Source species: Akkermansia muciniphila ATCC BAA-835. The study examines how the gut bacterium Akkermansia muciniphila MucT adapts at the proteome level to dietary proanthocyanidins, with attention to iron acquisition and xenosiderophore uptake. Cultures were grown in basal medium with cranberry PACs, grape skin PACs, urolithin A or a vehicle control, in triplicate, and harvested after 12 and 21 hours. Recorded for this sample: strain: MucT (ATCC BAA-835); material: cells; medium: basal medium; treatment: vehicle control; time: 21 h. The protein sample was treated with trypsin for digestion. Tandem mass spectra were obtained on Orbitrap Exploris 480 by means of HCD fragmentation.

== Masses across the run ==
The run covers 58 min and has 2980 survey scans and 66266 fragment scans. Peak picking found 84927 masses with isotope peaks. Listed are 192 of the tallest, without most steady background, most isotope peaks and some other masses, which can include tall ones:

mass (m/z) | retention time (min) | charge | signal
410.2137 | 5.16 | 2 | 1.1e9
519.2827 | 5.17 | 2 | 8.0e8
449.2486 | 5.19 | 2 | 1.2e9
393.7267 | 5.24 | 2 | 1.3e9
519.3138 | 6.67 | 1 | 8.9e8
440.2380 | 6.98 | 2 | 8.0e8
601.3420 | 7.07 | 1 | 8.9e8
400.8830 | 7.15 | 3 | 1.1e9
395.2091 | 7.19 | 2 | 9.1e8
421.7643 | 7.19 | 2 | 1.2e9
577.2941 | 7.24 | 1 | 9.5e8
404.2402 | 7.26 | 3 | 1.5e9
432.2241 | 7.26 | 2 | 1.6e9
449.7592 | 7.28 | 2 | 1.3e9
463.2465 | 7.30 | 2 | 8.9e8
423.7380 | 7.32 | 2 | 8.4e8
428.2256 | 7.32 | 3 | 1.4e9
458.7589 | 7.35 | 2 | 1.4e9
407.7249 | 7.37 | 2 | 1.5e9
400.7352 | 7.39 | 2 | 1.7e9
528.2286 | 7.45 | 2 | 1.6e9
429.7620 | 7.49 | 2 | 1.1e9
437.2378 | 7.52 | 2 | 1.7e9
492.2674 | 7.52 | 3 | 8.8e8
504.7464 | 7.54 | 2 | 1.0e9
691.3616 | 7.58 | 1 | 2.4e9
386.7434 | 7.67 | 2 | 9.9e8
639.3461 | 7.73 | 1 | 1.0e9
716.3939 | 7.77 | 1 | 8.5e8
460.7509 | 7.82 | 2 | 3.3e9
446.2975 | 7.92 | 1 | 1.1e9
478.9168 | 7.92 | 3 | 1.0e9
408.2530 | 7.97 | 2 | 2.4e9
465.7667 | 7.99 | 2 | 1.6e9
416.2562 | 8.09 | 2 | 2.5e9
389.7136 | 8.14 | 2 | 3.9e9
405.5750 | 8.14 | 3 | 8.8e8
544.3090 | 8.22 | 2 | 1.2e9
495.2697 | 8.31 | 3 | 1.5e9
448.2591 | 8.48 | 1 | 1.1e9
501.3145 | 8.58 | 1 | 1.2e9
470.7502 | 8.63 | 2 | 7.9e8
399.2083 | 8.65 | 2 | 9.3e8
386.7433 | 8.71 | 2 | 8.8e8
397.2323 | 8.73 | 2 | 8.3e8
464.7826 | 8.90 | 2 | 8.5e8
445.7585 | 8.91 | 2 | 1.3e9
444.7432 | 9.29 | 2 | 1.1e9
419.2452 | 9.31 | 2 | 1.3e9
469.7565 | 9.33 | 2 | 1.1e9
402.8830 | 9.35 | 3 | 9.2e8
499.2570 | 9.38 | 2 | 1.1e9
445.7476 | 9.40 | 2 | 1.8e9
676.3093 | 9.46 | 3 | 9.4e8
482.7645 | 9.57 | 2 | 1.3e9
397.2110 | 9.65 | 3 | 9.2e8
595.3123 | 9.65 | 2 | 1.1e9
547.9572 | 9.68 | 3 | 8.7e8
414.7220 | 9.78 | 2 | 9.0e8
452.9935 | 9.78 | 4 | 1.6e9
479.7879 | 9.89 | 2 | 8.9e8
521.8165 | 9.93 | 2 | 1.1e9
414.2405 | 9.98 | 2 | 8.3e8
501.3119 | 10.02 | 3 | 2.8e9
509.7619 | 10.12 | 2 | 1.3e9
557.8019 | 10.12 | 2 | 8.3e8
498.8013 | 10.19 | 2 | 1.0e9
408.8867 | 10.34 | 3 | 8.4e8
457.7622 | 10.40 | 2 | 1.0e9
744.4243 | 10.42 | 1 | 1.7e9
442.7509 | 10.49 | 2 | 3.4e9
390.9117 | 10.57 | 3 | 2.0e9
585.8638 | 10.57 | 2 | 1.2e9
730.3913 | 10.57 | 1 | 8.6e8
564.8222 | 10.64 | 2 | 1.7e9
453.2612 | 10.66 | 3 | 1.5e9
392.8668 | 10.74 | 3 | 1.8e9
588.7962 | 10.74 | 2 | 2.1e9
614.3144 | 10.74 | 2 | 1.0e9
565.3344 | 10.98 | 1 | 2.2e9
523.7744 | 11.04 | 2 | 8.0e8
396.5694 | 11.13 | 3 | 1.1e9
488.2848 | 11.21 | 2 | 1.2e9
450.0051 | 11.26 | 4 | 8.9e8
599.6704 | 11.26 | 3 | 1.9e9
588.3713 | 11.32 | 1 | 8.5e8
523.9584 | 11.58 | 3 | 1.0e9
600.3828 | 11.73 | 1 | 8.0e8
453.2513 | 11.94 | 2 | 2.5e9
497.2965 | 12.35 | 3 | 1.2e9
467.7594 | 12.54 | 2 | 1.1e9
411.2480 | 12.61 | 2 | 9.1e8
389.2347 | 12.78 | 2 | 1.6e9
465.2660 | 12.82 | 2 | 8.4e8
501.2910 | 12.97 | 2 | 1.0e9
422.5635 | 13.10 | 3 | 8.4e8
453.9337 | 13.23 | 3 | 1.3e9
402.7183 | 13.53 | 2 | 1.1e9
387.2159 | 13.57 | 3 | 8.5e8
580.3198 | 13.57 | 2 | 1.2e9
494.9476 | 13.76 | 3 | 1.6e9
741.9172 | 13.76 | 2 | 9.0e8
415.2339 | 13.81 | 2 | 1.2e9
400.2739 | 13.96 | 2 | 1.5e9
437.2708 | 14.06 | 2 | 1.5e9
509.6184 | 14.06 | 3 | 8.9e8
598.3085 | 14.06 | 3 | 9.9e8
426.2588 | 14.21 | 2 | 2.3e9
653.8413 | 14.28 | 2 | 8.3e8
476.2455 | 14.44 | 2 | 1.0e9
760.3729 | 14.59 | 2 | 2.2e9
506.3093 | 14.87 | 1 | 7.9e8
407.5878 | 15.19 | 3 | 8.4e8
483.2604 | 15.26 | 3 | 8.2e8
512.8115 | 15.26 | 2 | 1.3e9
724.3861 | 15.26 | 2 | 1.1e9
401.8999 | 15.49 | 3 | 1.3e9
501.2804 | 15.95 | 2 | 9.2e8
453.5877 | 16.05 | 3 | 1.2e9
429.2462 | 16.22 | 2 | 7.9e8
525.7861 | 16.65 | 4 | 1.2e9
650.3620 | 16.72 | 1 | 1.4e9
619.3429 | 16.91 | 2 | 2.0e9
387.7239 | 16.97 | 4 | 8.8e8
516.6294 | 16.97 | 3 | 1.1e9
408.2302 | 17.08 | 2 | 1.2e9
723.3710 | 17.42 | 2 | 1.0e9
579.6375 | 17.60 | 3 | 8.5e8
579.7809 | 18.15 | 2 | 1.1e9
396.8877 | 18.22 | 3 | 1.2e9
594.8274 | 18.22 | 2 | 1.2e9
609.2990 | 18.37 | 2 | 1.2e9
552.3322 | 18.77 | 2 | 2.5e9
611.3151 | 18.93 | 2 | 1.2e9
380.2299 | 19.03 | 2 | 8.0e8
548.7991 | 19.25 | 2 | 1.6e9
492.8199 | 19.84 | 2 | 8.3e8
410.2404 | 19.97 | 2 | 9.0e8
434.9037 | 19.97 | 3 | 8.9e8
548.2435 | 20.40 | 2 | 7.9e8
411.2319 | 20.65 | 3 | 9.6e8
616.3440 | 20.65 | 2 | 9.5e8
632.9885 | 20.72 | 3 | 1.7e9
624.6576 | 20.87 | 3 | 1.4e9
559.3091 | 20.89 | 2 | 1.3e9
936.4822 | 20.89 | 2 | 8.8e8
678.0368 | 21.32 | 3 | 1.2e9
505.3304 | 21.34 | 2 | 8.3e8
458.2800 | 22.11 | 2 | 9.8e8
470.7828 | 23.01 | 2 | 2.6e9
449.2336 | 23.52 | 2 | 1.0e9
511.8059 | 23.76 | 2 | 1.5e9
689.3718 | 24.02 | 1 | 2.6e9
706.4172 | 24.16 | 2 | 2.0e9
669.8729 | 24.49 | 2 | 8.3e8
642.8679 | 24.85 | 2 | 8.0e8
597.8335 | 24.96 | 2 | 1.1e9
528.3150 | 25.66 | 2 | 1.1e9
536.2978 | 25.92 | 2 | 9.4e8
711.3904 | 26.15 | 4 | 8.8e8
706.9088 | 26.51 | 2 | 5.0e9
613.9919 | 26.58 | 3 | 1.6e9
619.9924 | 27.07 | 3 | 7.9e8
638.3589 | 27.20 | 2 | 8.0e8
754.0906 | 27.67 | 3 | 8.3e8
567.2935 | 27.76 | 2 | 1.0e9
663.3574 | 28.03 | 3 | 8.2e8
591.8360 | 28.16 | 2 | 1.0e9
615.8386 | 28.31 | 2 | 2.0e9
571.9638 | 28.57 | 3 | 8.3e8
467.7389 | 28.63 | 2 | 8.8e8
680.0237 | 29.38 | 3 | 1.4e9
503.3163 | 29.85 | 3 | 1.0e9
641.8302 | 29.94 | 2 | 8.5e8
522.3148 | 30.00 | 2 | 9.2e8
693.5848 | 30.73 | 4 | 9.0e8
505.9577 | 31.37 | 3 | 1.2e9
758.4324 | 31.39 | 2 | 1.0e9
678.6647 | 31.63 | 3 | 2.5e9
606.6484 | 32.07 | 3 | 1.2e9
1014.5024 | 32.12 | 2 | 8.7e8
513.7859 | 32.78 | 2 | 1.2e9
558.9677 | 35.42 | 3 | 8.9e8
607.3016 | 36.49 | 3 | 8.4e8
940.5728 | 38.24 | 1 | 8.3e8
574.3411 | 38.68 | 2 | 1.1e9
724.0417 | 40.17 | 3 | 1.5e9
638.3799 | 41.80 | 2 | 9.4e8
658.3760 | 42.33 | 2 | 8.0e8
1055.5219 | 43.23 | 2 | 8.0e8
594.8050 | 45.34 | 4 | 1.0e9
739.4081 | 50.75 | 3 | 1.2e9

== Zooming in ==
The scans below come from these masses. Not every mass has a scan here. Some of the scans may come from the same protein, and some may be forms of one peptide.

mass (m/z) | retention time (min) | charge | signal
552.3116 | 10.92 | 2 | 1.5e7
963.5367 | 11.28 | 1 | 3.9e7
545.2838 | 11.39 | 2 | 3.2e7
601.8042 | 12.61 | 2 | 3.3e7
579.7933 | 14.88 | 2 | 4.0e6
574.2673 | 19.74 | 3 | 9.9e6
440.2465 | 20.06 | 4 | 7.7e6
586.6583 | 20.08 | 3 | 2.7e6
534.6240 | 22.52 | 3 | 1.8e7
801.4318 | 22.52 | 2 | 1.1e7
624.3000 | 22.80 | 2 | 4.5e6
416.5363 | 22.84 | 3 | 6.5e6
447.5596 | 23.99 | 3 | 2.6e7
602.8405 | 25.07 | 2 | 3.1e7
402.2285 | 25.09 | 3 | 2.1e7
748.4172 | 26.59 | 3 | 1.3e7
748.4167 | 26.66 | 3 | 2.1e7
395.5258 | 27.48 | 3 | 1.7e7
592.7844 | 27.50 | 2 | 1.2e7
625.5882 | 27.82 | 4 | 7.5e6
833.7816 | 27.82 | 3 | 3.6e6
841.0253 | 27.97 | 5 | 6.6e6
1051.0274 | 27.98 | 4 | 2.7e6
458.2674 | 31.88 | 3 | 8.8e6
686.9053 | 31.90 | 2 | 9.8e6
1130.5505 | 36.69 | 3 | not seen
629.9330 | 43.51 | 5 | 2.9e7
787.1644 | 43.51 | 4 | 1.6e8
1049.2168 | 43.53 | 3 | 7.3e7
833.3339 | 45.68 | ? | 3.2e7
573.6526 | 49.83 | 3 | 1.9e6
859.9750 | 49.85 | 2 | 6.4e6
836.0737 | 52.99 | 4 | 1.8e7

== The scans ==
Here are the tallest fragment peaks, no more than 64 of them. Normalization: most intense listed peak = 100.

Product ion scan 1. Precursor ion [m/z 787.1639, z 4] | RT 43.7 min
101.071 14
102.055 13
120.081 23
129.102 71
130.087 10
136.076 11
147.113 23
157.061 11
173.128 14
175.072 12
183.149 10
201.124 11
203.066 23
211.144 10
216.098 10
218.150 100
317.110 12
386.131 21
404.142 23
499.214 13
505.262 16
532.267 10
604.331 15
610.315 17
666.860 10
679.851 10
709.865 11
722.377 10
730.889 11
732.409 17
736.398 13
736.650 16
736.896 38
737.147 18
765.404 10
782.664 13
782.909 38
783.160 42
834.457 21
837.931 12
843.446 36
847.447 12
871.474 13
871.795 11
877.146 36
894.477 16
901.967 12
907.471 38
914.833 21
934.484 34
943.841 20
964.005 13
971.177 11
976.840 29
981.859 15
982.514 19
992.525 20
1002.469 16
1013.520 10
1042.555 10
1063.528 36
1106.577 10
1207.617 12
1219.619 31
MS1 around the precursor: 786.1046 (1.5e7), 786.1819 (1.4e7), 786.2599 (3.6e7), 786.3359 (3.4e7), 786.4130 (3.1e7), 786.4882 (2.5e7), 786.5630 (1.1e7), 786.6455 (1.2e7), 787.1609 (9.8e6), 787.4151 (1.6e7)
Peak labels: 147.113 y1+ +K; 218.150 y2+ +A; 505.262 y5+ +TAD; 604.331 y6+ +V; 847.447 y8+ +DK; 934.484 y9+ +S; 1063.528 y10+ +E; 532.267 y10++; 1219.619 y12+ +GV; 610.315 y12++; 666.860 y13++ +L; 730.889 y14++ +Q; 837.931 y16++ +VD; 894.477 y17++ +I; 877.146 y24+++; 914.833 y25+++ +I; 943.841 y26+++ +S; 981.859 y27+++ +N; 736.650 y27++++; 765.404 y28++++ +D; 203.066 b2+ +SD; 317.110 b3+ +N; 404.142 b4+ +S; 1002.469 b9+; 679.851 b12++ +RSI; 736.398 b13++ +I; 843.446 b15++ +VD; 907.471 b16++ +Q; 964.005 b17++ +L; 992.525 b18++ +G; 1106.577 b20++ +VE; 1207.617 b22++ +SD; 976.840 b27+++; 129.102 y1-H2O+; 130.087 y1-NH3+; 201.124 y2-NH3+; 722.377 y14-NH3++; 386.131 b4-H2O+; 499.214 b5-H2O+; 175.072 a2+; 782.664 prec-H2O++++; 782.909 prec-NH3++++; 101.071 imm. Q; 102.055 imm. E; 736.896 y27++++ isotope; 737.147 y27++++ 2nd isotope; 783.160 prec-NH3++++ isotope
Peptide call: SDNSIEEKVRSIIVDQLGVESDKVTADAK (very strong)

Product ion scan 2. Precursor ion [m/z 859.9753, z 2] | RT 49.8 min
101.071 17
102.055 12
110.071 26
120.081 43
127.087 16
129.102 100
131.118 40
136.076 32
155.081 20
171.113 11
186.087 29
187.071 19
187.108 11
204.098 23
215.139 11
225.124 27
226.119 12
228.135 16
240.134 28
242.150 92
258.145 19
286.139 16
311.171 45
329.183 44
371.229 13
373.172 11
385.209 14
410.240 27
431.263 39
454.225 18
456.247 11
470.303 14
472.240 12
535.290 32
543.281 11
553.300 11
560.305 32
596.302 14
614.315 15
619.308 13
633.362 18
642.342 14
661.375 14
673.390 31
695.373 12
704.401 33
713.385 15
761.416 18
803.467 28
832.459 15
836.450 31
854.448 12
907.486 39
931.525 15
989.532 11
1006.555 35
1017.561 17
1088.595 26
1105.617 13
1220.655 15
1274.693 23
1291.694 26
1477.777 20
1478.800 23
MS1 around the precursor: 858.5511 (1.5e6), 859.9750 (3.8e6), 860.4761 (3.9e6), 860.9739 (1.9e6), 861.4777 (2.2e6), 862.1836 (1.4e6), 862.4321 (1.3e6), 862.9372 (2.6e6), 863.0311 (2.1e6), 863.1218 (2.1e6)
Peak labels: 204.098 y2+ +QG; 431.263 y4+ +KV; 560.305 y5+ +E; 673.390 y6+ +I; 836.450 y7+ +Y; 907.486 y8+ +A; 1006.555 y9+ +V; 1105.617 y10+ +V; 1220.655 y11+ +D; 1291.694 y12+ +A; 1477.777 y14+ +SV; 242.150 b2+ +LQ; 329.183 b3+ +S; 614.315 b6+ +VAD; 713.385 b7+ +V; 186.087 y2-H2O+; 187.071 y2-NH3+; 286.139 y3-NH3+; 543.281 y5-NH3+; 989.532 y9-NH3+; 1088.595 y10-NH3+; 225.124 b2-NH3+; 311.171 b3-H2O+; 410.240 b4-H2O+; 596.302 b6-H2O+; 695.373 b7-H2O+; 171.113 int VA; 187.108 int SV; 228.135 int VQ; 240.134 int EK-H2O; 258.145 int EK; 371.229 int IEK; 373.172 int SVAD; 385.209 int VADV; 101.071 imm. Q; 102.055 imm. E; 136.076 imm. Y
Peptide call: LQSVADVVAYIEKVQG (very strong)

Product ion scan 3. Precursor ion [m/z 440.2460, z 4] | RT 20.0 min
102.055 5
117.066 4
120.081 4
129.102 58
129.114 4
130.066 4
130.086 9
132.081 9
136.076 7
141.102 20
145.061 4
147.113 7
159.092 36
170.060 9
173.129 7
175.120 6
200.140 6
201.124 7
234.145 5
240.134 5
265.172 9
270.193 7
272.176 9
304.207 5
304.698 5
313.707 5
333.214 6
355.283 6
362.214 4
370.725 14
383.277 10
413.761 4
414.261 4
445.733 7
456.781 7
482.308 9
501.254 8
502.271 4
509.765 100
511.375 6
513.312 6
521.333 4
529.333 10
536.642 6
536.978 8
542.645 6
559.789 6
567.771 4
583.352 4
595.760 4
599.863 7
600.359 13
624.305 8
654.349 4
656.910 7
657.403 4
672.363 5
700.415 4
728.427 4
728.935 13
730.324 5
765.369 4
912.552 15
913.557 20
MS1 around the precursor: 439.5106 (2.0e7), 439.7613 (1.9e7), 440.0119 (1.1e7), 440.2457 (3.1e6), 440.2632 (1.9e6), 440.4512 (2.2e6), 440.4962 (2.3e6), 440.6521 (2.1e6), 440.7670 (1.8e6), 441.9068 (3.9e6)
Peak labels: 175.120 y1+ +R; 765.369 y5+; 509.765 y7++ +PR; 624.305 y9++ +ND; 270.193 b2+ +RI; 383.277 b3+ +L; 511.375 b4+ +K; 370.725 b6++ +ND; 501.254 y7-NH3++; 304.207 b5-H2O++; 304.698 b5-NH3++; 362.214 b6-NH3++; 129.114 a1+; 355.283 a3+; 102.055 imm. E; 120.081 imm. F; 159.092 imm. W
Peptide call: RILKNDPREQFWR (very strong)

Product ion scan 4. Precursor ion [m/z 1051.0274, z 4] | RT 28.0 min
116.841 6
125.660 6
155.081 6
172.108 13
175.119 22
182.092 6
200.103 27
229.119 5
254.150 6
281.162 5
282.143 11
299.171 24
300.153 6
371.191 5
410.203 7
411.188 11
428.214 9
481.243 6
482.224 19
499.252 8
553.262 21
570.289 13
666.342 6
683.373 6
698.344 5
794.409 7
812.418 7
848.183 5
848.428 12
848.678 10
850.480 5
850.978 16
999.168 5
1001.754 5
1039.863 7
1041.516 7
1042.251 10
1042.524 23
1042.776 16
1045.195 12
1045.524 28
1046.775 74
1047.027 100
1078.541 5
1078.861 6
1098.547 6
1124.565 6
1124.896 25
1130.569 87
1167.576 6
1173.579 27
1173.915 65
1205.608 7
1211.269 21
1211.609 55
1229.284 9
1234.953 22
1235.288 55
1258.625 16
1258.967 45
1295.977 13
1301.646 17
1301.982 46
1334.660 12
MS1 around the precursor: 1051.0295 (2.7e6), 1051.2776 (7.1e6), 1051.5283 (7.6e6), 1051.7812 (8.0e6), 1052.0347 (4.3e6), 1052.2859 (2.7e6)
Peak labels: 175.119 y1+ +R; 1041.516 y23+++; 1130.569 y26+++ +PGI; 1173.579 y27+++ +E; 1211.269 y28+++ +L; 1234.953 y29+++ +A; 1258.625 y30+++ +A; 1301.646 y31+++ +E; 1334.660 y32+++ +V; 200.103 b2+ +QA; 299.171 b3+ +V; 428.214 b4+ +E; 499.252 b5+ +A; 570.289 b6+ +A; 683.373 b7+ +L; 812.418 b8+ +E; 182.092 b2-H2O+; 281.162 b3-H2O+; 282.143 b3-NH3+; 410.203 b4-H2O+; 411.188 b4-NH3+; 481.243 b5-H2O+; 482.224 b5-NH3+; 553.262 b6-NH3+; 666.342 b7-NH3+; 794.409 b8-H2O+; 172.108 a2+; 1046.775 prec-NH3++++; 155.081 int PG; 229.119 int VE; 300.153 int AVE; 371.191 int AVEA; 1047.027 prec-NH3++++ isotope; 1173.915 y27+++ isotope; 1211.609 y28+++ isotope; 1235.288 y29+++ isotope; 1258.967 y30+++ isotope; 1301.982 y31+++ isotope
Peptide call: QAVEAALEPGILHYQGVHKPWRYNWRYEGERYER (strong)

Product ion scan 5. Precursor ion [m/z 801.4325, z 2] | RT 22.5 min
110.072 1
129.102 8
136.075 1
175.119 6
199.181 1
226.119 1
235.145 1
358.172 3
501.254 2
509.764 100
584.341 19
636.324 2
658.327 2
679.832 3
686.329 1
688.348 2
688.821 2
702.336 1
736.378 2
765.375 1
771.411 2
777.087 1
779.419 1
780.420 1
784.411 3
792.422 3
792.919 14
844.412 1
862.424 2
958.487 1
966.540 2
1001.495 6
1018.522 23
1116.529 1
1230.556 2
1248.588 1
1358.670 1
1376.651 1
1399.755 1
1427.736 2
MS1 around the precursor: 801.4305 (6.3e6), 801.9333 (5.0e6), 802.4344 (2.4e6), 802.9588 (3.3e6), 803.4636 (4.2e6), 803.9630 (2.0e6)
Against scan 3, this peptide measures about 156.10 Da lighter. Shared peaks include that scan's y1+, y5+ and y7++.
Peak labels: 175.119 y1+ +R; 636.324 y4+ +QFW; 765.375 y5+ +E; 1018.522 y7+ +PR; 509.764 y7++; 688.348 y10++ +KND; 584.341 b5+; 966.540 b8+ +PRE; 1427.736 b11+ +QFW; 1001.495 y7-NH3+; 501.254 y7-NH3++; 1116.529 y8-NH3+; 1230.556 y9-NH3+; 1358.670 y10-NH3+; 679.832 y10-NH3++; 736.378 y11-NH3++; 199.181 a2+; 1399.755 a11+; 792.422 prec-H2O++; 792.919 prec-NH3++; 358.172 int KND; 658.327 int PREQF; 844.412 int PREQFW
Peptide call: ILKNDPREQFWR (strong)

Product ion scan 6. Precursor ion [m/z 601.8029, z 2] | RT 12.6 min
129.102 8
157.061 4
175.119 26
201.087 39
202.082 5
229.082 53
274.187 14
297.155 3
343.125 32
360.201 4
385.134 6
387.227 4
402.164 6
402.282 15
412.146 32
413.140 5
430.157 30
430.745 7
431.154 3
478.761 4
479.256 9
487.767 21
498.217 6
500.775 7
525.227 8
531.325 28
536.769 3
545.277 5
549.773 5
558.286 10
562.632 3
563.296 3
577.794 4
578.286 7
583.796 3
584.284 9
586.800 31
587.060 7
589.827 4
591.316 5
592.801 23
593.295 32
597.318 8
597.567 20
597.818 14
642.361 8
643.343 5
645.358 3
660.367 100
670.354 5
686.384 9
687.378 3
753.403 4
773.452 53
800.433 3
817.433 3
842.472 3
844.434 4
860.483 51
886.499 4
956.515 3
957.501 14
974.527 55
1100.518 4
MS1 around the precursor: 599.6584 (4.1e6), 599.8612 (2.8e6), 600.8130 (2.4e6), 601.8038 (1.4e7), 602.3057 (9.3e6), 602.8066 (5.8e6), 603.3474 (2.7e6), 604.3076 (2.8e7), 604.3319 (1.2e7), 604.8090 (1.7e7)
Peak labels: 175.119 y1+ +R; 274.187 y2+ +V; 402.282 y3+ +K; 531.325 y4+ +E; 660.367 y5+ +E; 773.452 y6+ +I; 387.227 y6++; 860.483 y7+ +S; 430.745 y7++; 974.527 y8+ +N; 487.767 y8++; 545.277 y9++ +D; 229.082 b2+ +[+26.0157]-SD; 343.125 b3+ +N; 430.157 b4+ +S; 642.361 y5-H2O+; 643.343 y5-NH3+; 842.472 y7-H2O+; 956.515 y8-H2O+; 957.501 y8-NH3+; 478.761 y8-H2O++; 479.256 y8-NH3++; 536.769 y9-NH3++; 412.146 b4-H2O+; 525.227 b5-H2O+; 201.087 a2+; 402.164 a4+; 592.801 prec-H2O++; 593.295 prec-NH3++; 202.082 int NS
Peptide call: [+26.0157]-SDNSIEEKVR (strong)

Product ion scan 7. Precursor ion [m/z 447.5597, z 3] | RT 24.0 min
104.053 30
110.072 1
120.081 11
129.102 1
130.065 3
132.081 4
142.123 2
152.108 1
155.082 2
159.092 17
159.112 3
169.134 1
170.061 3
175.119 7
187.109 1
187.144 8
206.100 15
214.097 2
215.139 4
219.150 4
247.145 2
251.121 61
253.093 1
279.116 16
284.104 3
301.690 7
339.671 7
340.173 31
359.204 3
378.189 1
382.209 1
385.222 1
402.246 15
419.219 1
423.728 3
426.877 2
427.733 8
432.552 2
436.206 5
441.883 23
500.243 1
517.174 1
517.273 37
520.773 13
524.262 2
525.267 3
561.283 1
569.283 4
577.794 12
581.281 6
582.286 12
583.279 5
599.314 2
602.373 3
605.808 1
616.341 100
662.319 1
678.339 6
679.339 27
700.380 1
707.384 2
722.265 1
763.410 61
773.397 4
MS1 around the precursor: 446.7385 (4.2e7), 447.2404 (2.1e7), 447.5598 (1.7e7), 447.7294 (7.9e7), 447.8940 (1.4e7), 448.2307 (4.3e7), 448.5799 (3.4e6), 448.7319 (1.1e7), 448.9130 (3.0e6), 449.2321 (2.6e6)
Peak labels: 175.119 y1+ +R; 602.373 y5+; 301.690 y5++; 359.204 y6++ +D; 427.733 y7++ +H; 520.773 y8++ +W; 577.794 y9++ +N; 700.380 y6-NH3+; 419.219 y7-NH3++; 569.283 y9-NH3++; 284.104 b2-NH3+; 722.265 b5-NH3+; 441.883 prec-NH3+++; 110.072 imm. H; 159.092 imm. W
Peptide call: WNWHDGLTRR (very strong)
Apparently also in the isolation window: MFVDNIR/2 at m/z 447.73, with 279.116 b2+; 402.246 y3+; 517.273 y4+; 616.341 y5+; 763.410 y6+

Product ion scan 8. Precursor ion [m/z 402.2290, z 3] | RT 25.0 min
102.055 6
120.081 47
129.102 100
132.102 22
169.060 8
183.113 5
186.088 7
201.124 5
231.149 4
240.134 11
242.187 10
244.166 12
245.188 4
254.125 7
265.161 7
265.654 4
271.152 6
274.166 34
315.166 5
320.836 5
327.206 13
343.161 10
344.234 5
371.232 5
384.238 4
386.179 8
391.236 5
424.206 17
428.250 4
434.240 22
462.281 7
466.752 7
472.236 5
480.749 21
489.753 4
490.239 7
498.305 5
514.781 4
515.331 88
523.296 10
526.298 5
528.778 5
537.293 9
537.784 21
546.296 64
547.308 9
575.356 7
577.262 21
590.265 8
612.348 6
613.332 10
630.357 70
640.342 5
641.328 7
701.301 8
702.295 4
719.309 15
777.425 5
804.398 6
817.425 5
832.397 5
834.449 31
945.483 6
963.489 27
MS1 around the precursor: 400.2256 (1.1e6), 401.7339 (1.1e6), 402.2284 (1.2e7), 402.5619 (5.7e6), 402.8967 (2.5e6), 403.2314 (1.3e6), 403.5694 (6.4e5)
Peak labels: 132.102 y1+ +L; 245.188 y2+ +L; 515.331 y4+ +NR; 630.357 y5+ +D; 777.425 y6+ +F; 834.449 y7+ +G; 963.489 y8+ +E; 546.296 y9++ +K; 242.187 b2+ +LK; 371.232 b3+ +E; 428.250 b4+ +G; 804.398 b7+ +FDN; 480.749 b8++ +R; 537.293 b9++ +L; 498.305 y4-NH3+; 612.348 y5-H2O+; 613.332 y5-NH3+; 817.425 y7-NH3+; 945.483 y8-H2O+; 537.784 y9-NH3++; 472.236 b8-NH3++; 528.778 b9-NH3++; 271.152 int NR; 315.166 int KEG; 384.238 int NRL; 386.179 int DNR; 102.055 imm. E; 120.081 imm. F
Peptide call: LKEGFDNRLL (very strong)

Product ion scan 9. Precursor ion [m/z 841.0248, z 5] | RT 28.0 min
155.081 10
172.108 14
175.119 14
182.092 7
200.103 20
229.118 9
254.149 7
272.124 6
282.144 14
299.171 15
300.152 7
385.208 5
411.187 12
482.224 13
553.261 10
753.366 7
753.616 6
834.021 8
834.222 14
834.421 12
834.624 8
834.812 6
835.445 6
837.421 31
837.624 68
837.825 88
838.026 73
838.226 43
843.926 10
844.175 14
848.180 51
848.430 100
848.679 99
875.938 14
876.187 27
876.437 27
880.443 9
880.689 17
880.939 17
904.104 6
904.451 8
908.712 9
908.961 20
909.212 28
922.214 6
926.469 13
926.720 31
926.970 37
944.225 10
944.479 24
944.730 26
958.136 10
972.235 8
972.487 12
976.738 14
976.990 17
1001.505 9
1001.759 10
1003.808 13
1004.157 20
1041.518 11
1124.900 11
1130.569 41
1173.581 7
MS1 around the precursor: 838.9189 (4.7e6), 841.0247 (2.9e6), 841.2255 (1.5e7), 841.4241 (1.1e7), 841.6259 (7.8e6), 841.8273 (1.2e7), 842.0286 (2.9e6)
The same neutral mass as scan 4, in a different charge state and at about the same time. Shared peaks include that scan's b2+, b3+, y1+, y23+++, y26+++ and y27+++.
Peak labels: 175.119 y1+ +R; 958.136 y21+++; 1003.808 y22+++ +H; 1041.518 y23+++ +L; 1130.569 y26+++ +PGI; 1173.581 y27+++ +E; 200.103 b2+ +QA; 299.171 b3+ +V; 182.092 b2-H2O+; 282.144 b3-NH3+; 411.187 b4-NH3+; 482.224 b5-NH3+; 553.261 b6-NH3+; 172.108 a2+; 837.421 prec-H2O^5; 837.624 prec-NH3^5; 272.124 int EAA; 385.208 int EAAL; 837.825 prec-NH3^5 isotope; 838.026 prec-NH3^5 2nd isotope; 838.226 prec-NH3^5 3rd isotope
Peptide call: QAVEAALEPGILHYQGVHKPWRYNWRYEGERYER (weak)

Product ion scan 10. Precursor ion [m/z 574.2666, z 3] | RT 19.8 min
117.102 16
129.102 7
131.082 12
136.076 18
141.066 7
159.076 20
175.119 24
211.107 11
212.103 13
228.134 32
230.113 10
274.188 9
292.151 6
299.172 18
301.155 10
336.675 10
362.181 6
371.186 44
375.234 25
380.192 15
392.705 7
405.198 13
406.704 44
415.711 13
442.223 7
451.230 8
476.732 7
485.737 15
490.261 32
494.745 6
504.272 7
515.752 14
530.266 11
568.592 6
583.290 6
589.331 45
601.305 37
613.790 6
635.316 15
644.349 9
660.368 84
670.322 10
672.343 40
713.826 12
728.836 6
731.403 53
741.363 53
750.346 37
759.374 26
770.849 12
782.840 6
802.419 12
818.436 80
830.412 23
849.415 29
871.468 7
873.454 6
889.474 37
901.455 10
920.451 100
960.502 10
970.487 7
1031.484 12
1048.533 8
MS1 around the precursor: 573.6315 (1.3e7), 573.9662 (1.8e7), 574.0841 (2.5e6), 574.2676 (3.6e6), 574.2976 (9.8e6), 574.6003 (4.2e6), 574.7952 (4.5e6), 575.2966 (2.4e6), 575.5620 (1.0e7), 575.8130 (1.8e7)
Peak labels: 175.119 y1+ +R; 405.198 y6++; 713.826 y10-NH3++; 770.849 y11-NH3++; 568.592 prec-NH3+++; 136.076 imm. Y
Peptide call: YNWRYEGERYER (weak)
Apparently also in the isolation window: ARGASSAASAASAAVDTVR/3 at m/z 573.63, with 274.188 y2+; 375.234 y3+; 490.261 y4+; 530.266 b6+; 589.331 y5+; 601.305 b7+; 660.368 y6+; 672.343 b8+; 731.403 y7+; 759.374 b9+; 818.436 y8+; 830.412 b10+; 889.474 y9+; 901.455 b11+

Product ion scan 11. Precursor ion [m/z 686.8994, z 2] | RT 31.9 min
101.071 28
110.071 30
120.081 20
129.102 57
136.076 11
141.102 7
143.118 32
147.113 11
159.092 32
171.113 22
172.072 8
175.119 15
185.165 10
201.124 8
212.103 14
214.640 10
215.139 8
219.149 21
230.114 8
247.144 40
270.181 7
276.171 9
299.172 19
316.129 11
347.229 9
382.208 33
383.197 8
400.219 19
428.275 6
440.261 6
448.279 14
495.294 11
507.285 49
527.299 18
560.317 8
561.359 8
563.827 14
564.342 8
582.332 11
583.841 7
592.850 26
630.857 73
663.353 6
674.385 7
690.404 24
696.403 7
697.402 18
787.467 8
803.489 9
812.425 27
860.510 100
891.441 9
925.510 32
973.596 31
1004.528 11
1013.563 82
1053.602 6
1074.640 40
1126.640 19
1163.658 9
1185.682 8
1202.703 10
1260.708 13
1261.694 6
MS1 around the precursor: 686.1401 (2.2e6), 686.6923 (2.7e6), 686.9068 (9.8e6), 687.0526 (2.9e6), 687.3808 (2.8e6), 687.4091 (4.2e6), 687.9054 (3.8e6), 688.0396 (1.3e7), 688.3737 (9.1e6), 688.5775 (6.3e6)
Peak labels: 175.119 y1+ +R; 674.385 y5+; 787.467 y6+ +L; 1013.563 y8+ +PE; 507.285 y8++; 1126.640 y9+ +I; 563.827 y9++; 247.144 b2+ +VF; 219.149 a2+; 120.081 imm. F
Peptide call: VFIPELLKEER (very strong)

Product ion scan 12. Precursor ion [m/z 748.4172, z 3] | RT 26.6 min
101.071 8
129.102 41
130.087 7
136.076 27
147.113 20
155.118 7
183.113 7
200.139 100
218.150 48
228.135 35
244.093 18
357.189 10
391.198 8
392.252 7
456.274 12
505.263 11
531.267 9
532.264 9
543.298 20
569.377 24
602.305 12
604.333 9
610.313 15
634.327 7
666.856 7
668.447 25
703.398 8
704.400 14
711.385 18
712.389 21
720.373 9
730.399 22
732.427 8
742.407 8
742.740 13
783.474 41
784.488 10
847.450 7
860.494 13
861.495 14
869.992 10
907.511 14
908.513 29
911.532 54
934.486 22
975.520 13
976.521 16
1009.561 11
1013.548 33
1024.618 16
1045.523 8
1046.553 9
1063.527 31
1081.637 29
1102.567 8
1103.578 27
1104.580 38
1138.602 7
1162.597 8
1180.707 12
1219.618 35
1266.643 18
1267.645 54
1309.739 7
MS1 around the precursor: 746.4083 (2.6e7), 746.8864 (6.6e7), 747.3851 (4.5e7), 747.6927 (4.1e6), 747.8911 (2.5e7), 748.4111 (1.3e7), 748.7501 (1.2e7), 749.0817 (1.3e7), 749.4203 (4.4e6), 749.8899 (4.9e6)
Compared with scan 1, this peptide measures about 902.40 Da lighter. The peaks in common include that scan's y6+, y8+, y9+, y10+, y10++, y12+, y12++ and y13++. Shifted by that mass, divided by the ion's charge: that scan's b16++ to 456.274 (b8++ here).
Peak labels: 147.113 y1+ +K; 218.150 y2+ +A; 505.263 y5+ +TAD; 604.333 y6+ +V; 732.427 y7+ +K; 847.450 y8+ +D; 934.486 y9+ +S; 1063.527 y10+ +E; 532.264 y10++; 1162.597 y11+ +V; 1219.618 y12+ +G; 610.313 y12++; 666.856 y13++ +L; 569.377 b5+; 668.447 b6+ +V; 783.474 b7+ +D; 911.532 b8+ +Q; 456.274 b8++; 1024.618 b9+ +L; 1081.637 b10+ +G; 1180.707 b11+ +V; 1309.739 b12+ +E; 869.992 b16++; 1013.548 b19++ +TAD; 129.102 y1-H2O+; 130.087 y1-NH3+; 200.139 y2-H2O+; 1045.523 y10-H2O+; 742.407 prec-H2O+++; 742.740 prec-NH3+++; 244.093 int DQ; 101.071 imm. Q
Peptide call: VRSIIVDQLGVESDKVTADAK (very strong)

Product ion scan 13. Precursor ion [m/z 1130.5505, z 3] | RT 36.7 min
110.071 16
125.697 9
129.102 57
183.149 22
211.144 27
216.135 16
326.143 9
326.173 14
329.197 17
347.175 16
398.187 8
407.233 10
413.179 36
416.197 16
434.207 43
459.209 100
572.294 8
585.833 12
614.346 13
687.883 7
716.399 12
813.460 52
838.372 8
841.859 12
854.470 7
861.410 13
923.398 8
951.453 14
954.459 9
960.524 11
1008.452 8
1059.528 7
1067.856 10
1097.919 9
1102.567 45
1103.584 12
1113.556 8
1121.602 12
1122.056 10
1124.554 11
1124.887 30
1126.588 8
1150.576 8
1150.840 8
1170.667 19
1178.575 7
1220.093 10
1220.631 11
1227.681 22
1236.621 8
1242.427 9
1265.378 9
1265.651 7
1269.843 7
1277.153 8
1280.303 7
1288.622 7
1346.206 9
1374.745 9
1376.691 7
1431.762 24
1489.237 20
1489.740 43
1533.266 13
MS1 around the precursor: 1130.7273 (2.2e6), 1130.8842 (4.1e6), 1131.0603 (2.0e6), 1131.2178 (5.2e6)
Peak labels: 329.197 y3+ +PGR; 716.399 y7+; 813.460 y8+ +P; 407.233 y8++; 960.524 y9+ +F; 1170.667 y11+ +PL; 585.833 y11++; 1227.681 y12+ +G; 614.346 y12++; 1374.745 y13+ +F; 687.883 y13++; 1431.762 y14+ +G; 854.470 y16++ +YI; 1220.093 y24++; 1489.237 y29++; 1067.856 y31+++ +HS; 326.143 b3+ +STH; 413.179 b4+ +S; 838.372 b8+; 951.453 b9+ +L; 841.859 b17++; 923.398 b18++ +Y; 1008.452 b20++ +IG; 1124.554 prec-H2O+++; 1124.887 prec-NH3+++; 110.071 imm. H; 1489.740 y29++ isotope
Peptide call: STHSPEQALGACGEQADYIGFGPLFPTGTKPGR (strong)

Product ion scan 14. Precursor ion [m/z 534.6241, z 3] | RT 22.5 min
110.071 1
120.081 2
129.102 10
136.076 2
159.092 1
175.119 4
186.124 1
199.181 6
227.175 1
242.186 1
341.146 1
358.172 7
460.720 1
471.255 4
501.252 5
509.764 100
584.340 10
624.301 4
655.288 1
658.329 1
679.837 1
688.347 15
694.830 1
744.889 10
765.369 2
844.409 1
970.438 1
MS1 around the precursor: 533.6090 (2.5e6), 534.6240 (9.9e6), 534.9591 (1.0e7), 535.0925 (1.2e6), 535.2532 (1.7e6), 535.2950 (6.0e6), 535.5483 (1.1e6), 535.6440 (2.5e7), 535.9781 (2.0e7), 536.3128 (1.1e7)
The same neutral mass as scan 5, at another charge and at about the same time. The peaks in common include that scan's b5+, y1+, y5+, y7++ and y10++.
Peak labels: 175.119 y1+ +R; 765.369 y5+; 509.764 y7++ +PR; 624.301 y9++ +ND; 688.347 y10++ +K; 744.889 y11++ +L; 227.175 b2+ +IL; 584.340 b5+ +KND; 501.252 y7-NH3++; 679.837 y10-NH3++; 199.181 a2+; 242.186 int LK; 358.172 int KND; 471.255 int LKND; 658.329 int PREQF; 844.409 int PREQFW; 120.081 imm. F; 159.092 imm. W
Peptide call: ILKNDPREQFWR (very strong)

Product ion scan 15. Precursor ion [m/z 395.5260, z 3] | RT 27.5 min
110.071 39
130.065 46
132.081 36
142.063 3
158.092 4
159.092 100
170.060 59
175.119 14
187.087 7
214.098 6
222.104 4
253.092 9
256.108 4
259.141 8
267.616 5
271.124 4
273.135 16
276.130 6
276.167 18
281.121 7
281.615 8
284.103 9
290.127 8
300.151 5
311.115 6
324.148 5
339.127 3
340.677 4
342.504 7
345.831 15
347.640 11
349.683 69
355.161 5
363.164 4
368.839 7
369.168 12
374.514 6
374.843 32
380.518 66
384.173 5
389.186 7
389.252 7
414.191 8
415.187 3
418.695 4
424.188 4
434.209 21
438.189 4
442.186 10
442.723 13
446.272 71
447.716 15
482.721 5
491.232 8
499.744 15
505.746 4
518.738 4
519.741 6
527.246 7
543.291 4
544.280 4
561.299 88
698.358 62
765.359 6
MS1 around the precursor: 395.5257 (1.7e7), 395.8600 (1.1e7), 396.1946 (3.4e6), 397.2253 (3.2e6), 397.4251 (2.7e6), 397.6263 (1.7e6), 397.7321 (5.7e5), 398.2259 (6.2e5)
Compared with scan 7, this peptide measures about 156.10 Da lighter. Shared peaks include scan 7's y1+. Shifted by that mass, divided by the ion's charge: that scan's y5+ to 446.272 (y4+ here), y7++ to 349.683 (y6++ here), y8++ to 442.723 (y7++ here), y9++ to 499.744 (y8++ here).
Peak labels: 175.119 y1+ +R; 276.167 y2+ +T; 389.252 y3+ +L; 446.272 y4+ +G; 561.299 y5+ +D; 698.358 y6+ +H; 349.683 y6++; 442.723 y7++ +W; 499.744 y8++ +N; 158.092 y1-NH3+; 259.141 y2-NH3+; 543.291 y5-H2O+; 340.677 y6-H2O++; 434.209 y7-NH3++; 491.232 y8-NH3++; 284.103 b2-NH3+; 273.135 a2+; 253.092 int HD; 324.148 int WH; 438.189 int NWH; 110.071 imm. H; 159.092 imm. W
Peptide call: WNWHDGLTR (very strong)

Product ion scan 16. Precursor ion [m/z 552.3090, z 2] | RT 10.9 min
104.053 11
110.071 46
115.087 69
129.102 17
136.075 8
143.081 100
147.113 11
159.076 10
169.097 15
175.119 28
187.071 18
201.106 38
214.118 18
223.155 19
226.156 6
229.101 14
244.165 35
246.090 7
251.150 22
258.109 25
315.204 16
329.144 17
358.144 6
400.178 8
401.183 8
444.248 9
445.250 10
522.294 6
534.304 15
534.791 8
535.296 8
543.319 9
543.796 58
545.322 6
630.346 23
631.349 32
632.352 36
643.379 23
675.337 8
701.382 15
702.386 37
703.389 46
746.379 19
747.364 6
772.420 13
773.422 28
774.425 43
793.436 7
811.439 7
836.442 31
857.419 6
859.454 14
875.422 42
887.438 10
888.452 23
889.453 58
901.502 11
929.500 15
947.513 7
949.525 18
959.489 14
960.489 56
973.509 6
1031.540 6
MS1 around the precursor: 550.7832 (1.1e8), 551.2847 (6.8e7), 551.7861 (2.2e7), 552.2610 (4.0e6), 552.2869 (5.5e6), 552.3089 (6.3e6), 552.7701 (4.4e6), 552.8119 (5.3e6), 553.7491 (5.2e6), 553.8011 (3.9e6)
Peak labels: 175.119 y1+ +R; 534.304 y4+ +PVY; 251.150 b2+ +HL; 929.500 b7+; 836.442 y6-NH3+; 949.525 y7-NH3+; 223.155 a2+; 901.502 a7+; 543.796 prec-NH3++; 110.071 imm. H; 136.075 imm. Y
Peptide call: HLYRPVYR (strong)
Apparently also in the isolation window: AAADAASVEAPK/2 at m/z 550.78, with 143.081 b2+; 147.113 y1+; 214.118 b3+; 244.165 y2+; 315.204 y3+; 329.144 b4+; 444.248 y4+; 630.346 y6+; 701.382 y7+; 772.420 y8+

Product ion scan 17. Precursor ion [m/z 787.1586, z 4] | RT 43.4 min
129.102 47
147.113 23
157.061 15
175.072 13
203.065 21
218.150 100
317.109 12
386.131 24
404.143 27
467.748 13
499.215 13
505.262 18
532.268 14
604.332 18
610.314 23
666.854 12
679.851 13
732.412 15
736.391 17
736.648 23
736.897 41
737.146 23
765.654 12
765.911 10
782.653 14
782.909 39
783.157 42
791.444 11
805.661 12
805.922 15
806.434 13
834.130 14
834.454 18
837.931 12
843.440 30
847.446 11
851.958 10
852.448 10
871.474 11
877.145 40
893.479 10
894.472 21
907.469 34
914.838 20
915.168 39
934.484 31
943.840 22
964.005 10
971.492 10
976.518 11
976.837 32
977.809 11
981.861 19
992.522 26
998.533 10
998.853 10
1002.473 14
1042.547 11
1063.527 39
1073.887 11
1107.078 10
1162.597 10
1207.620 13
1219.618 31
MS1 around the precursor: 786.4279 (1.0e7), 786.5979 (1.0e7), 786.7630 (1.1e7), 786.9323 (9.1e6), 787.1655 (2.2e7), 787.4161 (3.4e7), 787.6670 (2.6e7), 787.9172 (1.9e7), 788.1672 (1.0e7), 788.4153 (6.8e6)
The same precursor as scan 1 and at about the same time. The peaks in common include scan 1's y13++, y16++, y17++, y24+++, y25+++, y26+++, y27+++ and y27++++.
Peak labels: 147.113 y1+ +K; 218.150 y2+ +A; 505.262 y5+ +TAD; 604.332 y6+ +V; 847.446 y8+ +DK; 934.484 y9+ +S; 467.748 y9++; 1063.527 y10+ +E; 532.268 y10++; 1162.597 y11+ +V; 1219.618 y12+ +G; 610.314 y12++; 666.854 y13++ +L; 837.931 y16++ +VDQ; 894.472 y17++ +I; 834.130 y23+++; 877.145 y24+++ +E; 914.838 y25+++ +I; 943.840 y26+++ +S; 981.861 y27+++ +N; 736.648 y27++++; 203.065 b2+ +SD; 317.109 b3+ +N; 404.143 b4+ +S; 1002.473 b9+; 679.851 b12++ +RSI; 736.391 b13++ +I; 843.440 b15++ +VD; 907.469 b16++ +Q; 964.005 b17++ +L; 992.522 b18++ +G; 976.837 b27+++; 129.102 y1-H2O+; 386.131 b4-H2O+; 499.215 b5-H2O+; 175.072 a2+; 782.653 prec-H2O++++; 782.909 prec-NH3++++; 736.897 y27++++ isotope; 737.146 y27++++ 2nd isotope; 783.157 prec-NH3++++ isotope; 915.168 y25+++ isotope
Peptide call: SDNSIEEKVRSIIVDQLGVESDKVTADAK (strong)

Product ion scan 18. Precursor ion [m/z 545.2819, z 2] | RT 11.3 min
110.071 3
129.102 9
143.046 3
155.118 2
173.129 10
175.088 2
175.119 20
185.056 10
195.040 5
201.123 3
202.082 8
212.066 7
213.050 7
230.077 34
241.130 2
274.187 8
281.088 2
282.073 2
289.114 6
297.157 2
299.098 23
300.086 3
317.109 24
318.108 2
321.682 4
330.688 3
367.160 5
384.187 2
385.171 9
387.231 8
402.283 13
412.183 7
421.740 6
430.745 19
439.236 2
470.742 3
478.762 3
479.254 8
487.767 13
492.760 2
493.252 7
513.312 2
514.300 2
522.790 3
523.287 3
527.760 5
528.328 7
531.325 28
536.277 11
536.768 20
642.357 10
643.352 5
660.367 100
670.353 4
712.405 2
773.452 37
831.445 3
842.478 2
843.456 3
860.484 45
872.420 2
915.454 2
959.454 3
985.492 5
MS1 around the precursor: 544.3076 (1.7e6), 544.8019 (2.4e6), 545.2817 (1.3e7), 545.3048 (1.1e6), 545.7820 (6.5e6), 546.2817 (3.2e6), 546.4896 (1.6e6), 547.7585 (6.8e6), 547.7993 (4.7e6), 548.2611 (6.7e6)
Relative to scan 6, this peptide measures about 113.04 Da lighter. Shared peaks include that scan's y3+, y4+, y5+, y6+, y6++, y7+, y7++ and y8++. Moved by the same mass: scan 6's b3+ to 230.077 (b2+ here), b4+ to 317.109 (b3+ here).
Peak labels: 175.119 y1+ +R; 274.187 y2+ +V; 402.283 y3+ +K; 531.325 y4+ +E; 660.367 y5+ +E; 330.688 y5++; 773.452 y6+ +I; 387.231 y6++; 860.484 y7+ +S; 430.745 y7++; 487.767 y8++ +N; 230.077 b2+ +DN; 317.109 b3+ +S; 513.312 y4-H2O+; 514.300 y4-NH3+; 642.357 y5-H2O+; 321.682 y5-H2O++; 842.478 y7-H2O+; 843.456 y7-NH3+; 421.740 y7-H2O++; 478.762 y8-H2O++; 479.254 y8-NH3++; 212.066 b2-H2O+; 213.050 b2-NH3+; 299.098 b3-H2O+; 300.086 b3-NH3+; 412.183 b4-H2O+; 202.082 a2+; 289.114 a3+; 536.277 prec-H2O++; 536.768 prec-NH3++; 173.129 int SI-CO; 201.123 int SI
Peptide call: DNSIEEKVR (very strong)

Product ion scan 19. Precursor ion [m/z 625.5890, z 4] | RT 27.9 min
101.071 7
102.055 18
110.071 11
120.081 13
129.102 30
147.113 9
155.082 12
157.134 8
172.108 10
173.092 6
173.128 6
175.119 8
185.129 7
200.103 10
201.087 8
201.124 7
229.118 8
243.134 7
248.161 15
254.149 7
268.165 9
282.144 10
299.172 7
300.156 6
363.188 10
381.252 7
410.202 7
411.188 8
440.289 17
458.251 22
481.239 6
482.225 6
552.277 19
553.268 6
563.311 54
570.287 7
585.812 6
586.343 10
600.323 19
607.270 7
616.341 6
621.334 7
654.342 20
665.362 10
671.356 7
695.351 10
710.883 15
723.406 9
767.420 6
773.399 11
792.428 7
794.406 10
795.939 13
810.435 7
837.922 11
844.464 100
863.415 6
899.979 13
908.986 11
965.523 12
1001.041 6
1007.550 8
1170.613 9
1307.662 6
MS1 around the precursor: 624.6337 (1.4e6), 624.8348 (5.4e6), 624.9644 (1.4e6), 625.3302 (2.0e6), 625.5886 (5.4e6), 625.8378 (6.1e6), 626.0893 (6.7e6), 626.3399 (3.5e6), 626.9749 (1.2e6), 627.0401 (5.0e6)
Against scan 4, the neutral mass is about 1701.75 Da lighter. The peaks in common include that scan's b2+, b3+, b6+ and y1+. Moved by the same mass, divided by the ion's charge: scan 4's y26+++ to 563.311 (y14+++ here).
Peak labels: 175.119 y1+ +R; 458.251 y3+ +PW; 586.343 y4+ +K; 723.406 y5+ +H; 1007.550 y8+ +QGV; 1170.613 y9+ +Y; 585.812 y9++; 1307.662 y10+ +H; 654.342 y10++; 710.883 y11++ +L; 767.420 y12++ +I; 795.939 y13++ +G; 844.464 y14++ +P; 563.311 y14+++; 908.986 y15++ +E; 965.523 y16++ +L; 1001.041 y17++ +A; 200.103 b2+ +QA; 299.172 b3+ +V; 570.287 b6+ +EAA; 665.362 b13++; 899.979 y15-H2O++; 282.144 b3-NH3+; 410.202 b4-H2O+; 411.188 b4-NH3+; 481.239 b5-H2O+; 482.225 b5-NH3+; 552.277 b6-H2O+; 553.268 b6-NH3+; 794.406 b8-H2O+; 101.071 a1+; 172.108 a2+; 621.334 prec-NH3++++; 155.082 int PG; 157.134 int AL-CO; 173.092 int EA-CO; 185.129 int AL; 201.087 int EA; 201.124 int VE-CO; 229.118 int VE; 243.134 int LE; 268.165 int PGI; 300.156 int AVE; 381.252 int PGIL; 102.055 imm. E; 110.071 imm. H
Peptide call: QAVEAALEPGILHYQGVHKPWR (very strong)

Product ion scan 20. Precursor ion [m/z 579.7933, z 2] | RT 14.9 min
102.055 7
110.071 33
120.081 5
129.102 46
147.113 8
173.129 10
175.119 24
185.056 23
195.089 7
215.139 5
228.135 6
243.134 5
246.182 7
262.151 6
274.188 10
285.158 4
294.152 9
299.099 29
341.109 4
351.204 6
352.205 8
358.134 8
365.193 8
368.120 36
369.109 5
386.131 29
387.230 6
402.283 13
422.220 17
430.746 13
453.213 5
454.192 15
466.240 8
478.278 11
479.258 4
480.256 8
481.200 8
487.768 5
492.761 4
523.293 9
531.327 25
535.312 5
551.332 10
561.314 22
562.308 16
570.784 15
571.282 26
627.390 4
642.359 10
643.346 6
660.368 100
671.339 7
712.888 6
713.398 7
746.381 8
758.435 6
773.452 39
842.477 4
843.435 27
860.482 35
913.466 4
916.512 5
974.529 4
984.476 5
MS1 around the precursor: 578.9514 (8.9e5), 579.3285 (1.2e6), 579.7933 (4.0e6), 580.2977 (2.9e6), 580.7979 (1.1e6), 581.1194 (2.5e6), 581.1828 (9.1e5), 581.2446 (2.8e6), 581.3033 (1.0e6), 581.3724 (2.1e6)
Against scan 6, this peptide measures about 44.02 Da lighter. The peaks in common include that scan's y4+, y5+, y6+, y6++, y7+, y7++, y8+ and y8++. Shifted by that mass: that scan's b3+ to 299.099, b4+ to 386.131.
Peak labels: 175.119 y1+ +R; 274.188 y2+ +V; 402.283 y3+ +K; 531.327 y4+ +E; 660.368 y5+ +E; 773.452 y6+ +I; 387.230 y6++; 860.482 y7+ +S; 430.746 y7++; 974.529 y8+ +N; 487.768 y8++; 185.056 b2+ +S[-18.0106]D; 299.099 b3+ +N; 386.131 b4+ +S; 642.359 y5-H2O+; 643.346 y5-NH3+; 842.477 y7-H2O+; 479.258 y8-NH3++; 368.120 b4-H2O+; 481.200 b5-H2O+; 358.134 a4+; 570.784 prec-H2O++; 571.282 prec-NH3++; 215.139 int IE-CO; 243.134 int IE; 102.055 imm. E
Peptide call: S[-18.0106]DNSIEEKVR (weak); alternatively SD[-18.0106]NSIEEKVR (very weak)
The doubt is over which residue is modified.

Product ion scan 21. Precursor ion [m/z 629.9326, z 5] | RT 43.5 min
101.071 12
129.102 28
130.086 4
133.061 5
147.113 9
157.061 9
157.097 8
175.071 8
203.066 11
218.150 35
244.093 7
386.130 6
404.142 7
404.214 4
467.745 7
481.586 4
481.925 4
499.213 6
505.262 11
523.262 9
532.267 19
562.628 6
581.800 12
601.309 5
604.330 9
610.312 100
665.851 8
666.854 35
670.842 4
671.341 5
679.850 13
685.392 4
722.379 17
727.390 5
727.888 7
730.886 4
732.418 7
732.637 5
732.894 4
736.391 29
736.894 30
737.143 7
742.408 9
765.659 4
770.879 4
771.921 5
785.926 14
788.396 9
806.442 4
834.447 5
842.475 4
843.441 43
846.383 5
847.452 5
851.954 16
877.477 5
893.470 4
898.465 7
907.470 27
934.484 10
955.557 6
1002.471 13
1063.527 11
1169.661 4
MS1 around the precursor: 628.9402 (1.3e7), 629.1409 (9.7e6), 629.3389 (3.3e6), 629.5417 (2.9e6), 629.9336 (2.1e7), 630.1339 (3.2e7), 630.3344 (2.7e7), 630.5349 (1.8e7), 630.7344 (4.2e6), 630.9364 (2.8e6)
Same neutral mass as scan 1, at another charge and at about the same time. Shared peaks include that scan's y6+, y8+, y9+, y10+, y10++, y12++, y13++ and y14++.
Peak labels: 147.113 y1+ +K; 218.150 y2+ +A; 404.214 y4+ +AD; 505.262 y5+ +T; 604.330 y6+ +V; 732.418 y7+ +K; 847.452 y8+ +D; 934.484 y9+ +S; 467.745 y9++; 1063.527 y10+ +E; 532.267 y10++; 581.800 y11++ +V; 610.312 y12++ +G; 666.854 y13++ +L; 730.886 y14++ +Q; 788.396 y15++ +D; 203.066 b2+ +SD; 404.142 b4+ +NS; 1002.471 b9+; 679.850 b12++ +RSI; 736.391 b13++ +I; 785.926 b14++ +V; 843.441 b15++ +D; 562.628 b15+++; 907.470 b16++ +Q; 129.102 y1-H2O+; 130.086 y1-NH3+; 523.262 y10-H2O++; 601.309 y12-H2O++; 386.130 b4-H2O+; 499.213 b5-H2O+; 670.842 b12-H2O++; 671.341 b12-NH3++; 727.390 b13-H2O++; 898.465 b16-H2O++; 175.071 a2+; 157.097 int GV; 244.093 int DQ; 101.071 imm. Q; 727.888 b13-H2O++ isotope; 736.894 b13++ isotope
Peptide call: SDNSIEEKVRSIIVDQLGVESDKVTADAK (very strong)

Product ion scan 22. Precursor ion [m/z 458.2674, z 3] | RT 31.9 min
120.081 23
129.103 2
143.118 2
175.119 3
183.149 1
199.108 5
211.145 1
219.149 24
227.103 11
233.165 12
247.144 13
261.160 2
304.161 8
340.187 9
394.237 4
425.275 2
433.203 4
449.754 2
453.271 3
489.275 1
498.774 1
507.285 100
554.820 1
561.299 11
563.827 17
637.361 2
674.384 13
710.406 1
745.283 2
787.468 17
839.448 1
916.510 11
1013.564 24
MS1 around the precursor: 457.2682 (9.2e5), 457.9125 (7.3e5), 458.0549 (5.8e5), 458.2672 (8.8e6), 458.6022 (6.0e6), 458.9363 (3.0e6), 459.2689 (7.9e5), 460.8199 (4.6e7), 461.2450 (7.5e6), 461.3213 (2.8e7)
The same neutral mass as scan 11, in a different charge state and at about the same time. Recurring here: that scan's b2+, y1+, y5+, y6+, y8+, y8++ and y9++.
Peak labels: 175.119 y1+ +R; 304.161 y2+ +E; 433.203 y3+ +E; 561.299 y4+ +K; 674.384 y5+ +L; 787.468 y6+ +L; 394.237 y6++; 916.510 y7+ +E; 1013.564 y8+ +P; 507.285 y8++; 563.827 y9++ +I; 637.361 y10++ +F; 247.144 b2+ +VF; 449.754 y7-H2O++; 498.774 y8-NH3++; 554.820 y9-H2O++; 219.149 a2+; 183.149 int IP-CO; 199.108 int PE-CO; 211.145 int IP; 227.103 int PE; 233.165 int FI-CO; 261.160 int FI; 340.187 int IPE; 453.271 int IPEL; 710.406 int PELLKE; 120.081 imm. F
Peptide call: VFIPELLKEER (very strong)

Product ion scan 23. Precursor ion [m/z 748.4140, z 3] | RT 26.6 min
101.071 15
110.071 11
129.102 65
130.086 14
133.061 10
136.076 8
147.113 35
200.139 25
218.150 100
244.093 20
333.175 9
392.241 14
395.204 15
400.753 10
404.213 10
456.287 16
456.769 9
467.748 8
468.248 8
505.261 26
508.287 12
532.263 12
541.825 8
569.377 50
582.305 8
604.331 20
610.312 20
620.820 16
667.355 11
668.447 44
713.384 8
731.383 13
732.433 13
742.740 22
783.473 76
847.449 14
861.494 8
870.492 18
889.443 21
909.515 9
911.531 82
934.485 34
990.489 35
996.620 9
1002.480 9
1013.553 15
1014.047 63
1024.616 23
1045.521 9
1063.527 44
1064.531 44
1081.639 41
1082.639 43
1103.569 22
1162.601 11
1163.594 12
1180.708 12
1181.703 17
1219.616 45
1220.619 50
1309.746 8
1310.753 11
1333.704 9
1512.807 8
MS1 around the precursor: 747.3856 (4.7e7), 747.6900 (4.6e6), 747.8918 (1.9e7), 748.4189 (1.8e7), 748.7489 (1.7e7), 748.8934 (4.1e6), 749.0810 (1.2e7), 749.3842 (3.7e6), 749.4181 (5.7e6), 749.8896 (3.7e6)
Same precursor as scan 12 and at about the same time. Shared peaks include that scan's y7+, y8+, y9+, y10+, y10++, y11+, y12+ and y12++.
Peak labels: 147.113 y1+ +K; 218.150 y2+ +A; 333.175 y3+ +D; 404.213 y4+ +A; 505.261 y5+ +T; 604.331 y6+ +V; 732.433 y7+ +K; 847.449 y8+ +D; 934.485 y9+ +S; 467.748 y9++; 1063.527 y10+ +E; 532.263 y10++; 1162.601 y11+ +V; 1219.616 y12+ +G; 610.312 y12++; 569.377 b5+; 668.447 b6+ +V; 783.473 b7+ +D; 392.241 b7++; 911.531 b8+ +Q; 1024.616 b9+ +L; 1081.639 b10+ +G; 1180.708 b11+ +V; 1309.746 b12+ +E; 1013.553 b19++; 129.102 y1-H2O+; 130.086 y1-NH3+; 200.139 y2-H2O+; 1045.521 y10-H2O+; 996.620 a9+; 742.740 prec-NH3+++; 244.093 int DQ; 101.071 imm. Q; 468.248 y9++ isotope; 1064.531 y10+ isotope; 1082.639 b10+ isotope; 1181.703 b11+ isotope; 1220.619 y12+ isotope; 1310.753 b12+ isotope
Peptide call: VRSIIVDQLGVESDKVTADAK (very strong)

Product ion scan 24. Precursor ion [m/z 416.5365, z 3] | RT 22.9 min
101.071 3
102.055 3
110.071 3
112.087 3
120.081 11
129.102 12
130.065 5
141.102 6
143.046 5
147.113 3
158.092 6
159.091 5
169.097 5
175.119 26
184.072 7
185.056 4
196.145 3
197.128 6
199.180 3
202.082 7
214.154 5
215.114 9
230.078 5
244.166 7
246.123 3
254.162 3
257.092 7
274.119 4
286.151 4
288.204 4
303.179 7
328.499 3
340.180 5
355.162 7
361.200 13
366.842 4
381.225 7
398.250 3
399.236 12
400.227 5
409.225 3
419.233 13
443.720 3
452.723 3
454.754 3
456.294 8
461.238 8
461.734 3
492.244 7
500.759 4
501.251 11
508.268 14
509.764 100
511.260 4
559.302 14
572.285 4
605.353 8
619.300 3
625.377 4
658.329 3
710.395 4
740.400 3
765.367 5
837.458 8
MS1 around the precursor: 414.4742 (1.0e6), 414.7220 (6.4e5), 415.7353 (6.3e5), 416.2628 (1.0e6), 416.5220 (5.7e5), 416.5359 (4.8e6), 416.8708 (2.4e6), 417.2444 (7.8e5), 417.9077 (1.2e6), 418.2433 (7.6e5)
Relative to scan 5, this peptide measures about 354.26 Da lighter. Shared peaks include that scan's y1+, y5+ and y7++. Shifted by that mass: scan 5's b5+ to 230.078 (b2+ here).
Peak labels: 175.119 y1+ +R; 361.200 y2+ +W; 508.268 y3+ +F; 765.367 y5+ +EQ; 461.238 y6++ +R; 509.764 y7++ +P; 340.180 y7+++; 230.078 b2+ +ND; 158.092 y1-NH3+; 246.123 y3-NH3++; 619.300 y4-NH3+; 452.723 y6-NH3++; 500.759 y7-H2O++; 501.251 y7-NH3++; 202.082 a2+; 254.162 int PR; 286.151 int RE; 511.260 int PREQ; 658.329 int PREQF; 101.071 imm. Q; 102.055 imm. E; 112.087 imm. R-NH3; 120.081 imm. F; 159.091 imm. W
Peptide call: NDPREQFWR (very strong)

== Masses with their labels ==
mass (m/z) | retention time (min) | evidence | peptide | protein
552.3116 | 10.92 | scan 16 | HLYRPVYR | Glycosyl transferase family 8 (B2UQ54)
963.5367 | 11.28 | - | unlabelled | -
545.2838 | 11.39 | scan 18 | DNSIEEKVR | acpP
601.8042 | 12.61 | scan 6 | [+26.0157]-SDNSIEEKVR | acpP
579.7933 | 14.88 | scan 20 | S[-18.0106]DNSIEEKVR (site uncertain) | acpP
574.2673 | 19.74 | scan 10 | YNWRYEGERYER (uncertain) | Glycosyl transferase family 8 (B2UQ54), if the peptide is right
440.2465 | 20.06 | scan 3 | RILKNDPREQFWR | Glycosyl transferase family 8 (B2UQ54)
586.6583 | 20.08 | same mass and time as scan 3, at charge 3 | RILKNDPREQFWR | Glycosyl transferase family 8 (B2UQ54)
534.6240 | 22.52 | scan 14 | ILKNDPREQFWR | Glycosyl transferase family 8 (B2UQ54)
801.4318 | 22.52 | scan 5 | ILKNDPREQFWR | Glycosyl transferase family 8 (B2UQ54)
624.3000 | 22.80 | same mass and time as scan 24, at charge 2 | NDPREQFWR | Glycosyl transferase family 8 (B2UQ54)
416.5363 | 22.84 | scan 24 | NDPREQFWR | Glycosyl transferase family 8 (B2UQ54)
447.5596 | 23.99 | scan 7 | WNWHDGLTRR | Glycosyl transferase family 8 (B2UQ54)
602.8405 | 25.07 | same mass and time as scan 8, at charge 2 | LKEGFDNRLL | Glycosyl transferase family 8 (B2UQ54)
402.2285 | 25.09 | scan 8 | LKEGFDNRLL | Glycosyl transferase family 8 (B2UQ54)
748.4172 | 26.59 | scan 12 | VRSIIVDQLGVESDKVTADAK | acpP
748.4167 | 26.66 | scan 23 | VRSIIVDQLGVESDKVTADAK | acpP
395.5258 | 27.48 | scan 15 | WNWHDGLTR | Glycosyl transferase family 8 (B2UQ54)
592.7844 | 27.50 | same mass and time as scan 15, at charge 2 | WNWHDGLTR | Glycosyl transferase family 8 (B2UQ54)
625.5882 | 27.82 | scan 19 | QAVEAALEPGILHYQGVHKPWR | Glycosyl transferase family 8 (B2UQ54)
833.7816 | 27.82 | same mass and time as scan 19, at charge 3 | QAVEAALEPGILHYQGVHKPWR | Glycosyl transferase family 8 (B2UQ54)
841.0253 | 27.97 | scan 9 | QAVEAALEPGILHYQGVHKPWRYNWRYEGERYER (uncertain) | Glycosyl transferase family 8 (B2UQ54), if the peptide is right
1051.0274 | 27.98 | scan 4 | QAVEAALEPGILHYQGVHKPWRYNWRYEGERYER | Glycosyl transferase family 8 (B2UQ54)
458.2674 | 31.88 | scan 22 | VFIPELLKEER | Glycosyl transferase family 8 (B2UQ54)
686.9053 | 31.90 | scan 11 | VFIPELLKEER | Glycosyl transferase family 8 (B2UQ54)
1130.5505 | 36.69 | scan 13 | STHSPEQALGACGEQADYIGFGPLFPTGTKPGR | thiE
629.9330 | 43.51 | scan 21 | SDNSIEEKVRSIIVDQLGVESDKVTADAK | acpP
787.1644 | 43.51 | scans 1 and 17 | SDNSIEEKVRSIIVDQLGVESDKVTADAK | acpP
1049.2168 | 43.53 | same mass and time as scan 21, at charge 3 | SDNSIEEKVRSIIVDQLGVESDKVTADAK | acpP
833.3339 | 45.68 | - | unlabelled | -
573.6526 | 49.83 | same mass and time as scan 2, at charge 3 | LQSVADVVAYIEKVQG | acpP
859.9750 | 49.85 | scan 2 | LQSVADVVAYIEKVQG | acpP
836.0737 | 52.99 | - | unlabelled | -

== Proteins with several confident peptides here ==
- Scans 1, 2, 6, 12, 17, 18, 20, 21 and 23: 5 peptides of Acyl carrier protein (acpP, B2UQS2). These scans cover residues 2-30 and 65-80 of its 80 residues.
- Scans 3, 4, 5, 7, 8, 11, 14, 15, 16, 19, 22 and 24: 10 peptides of Glycosyl transferase family 8 (Amuc_0753, B2UQ54). These scans cover residues 97-107, 219-240, 246-279, 303-310 and 319-328 of its 328 residues. Scans 9 and 10 may belong here too.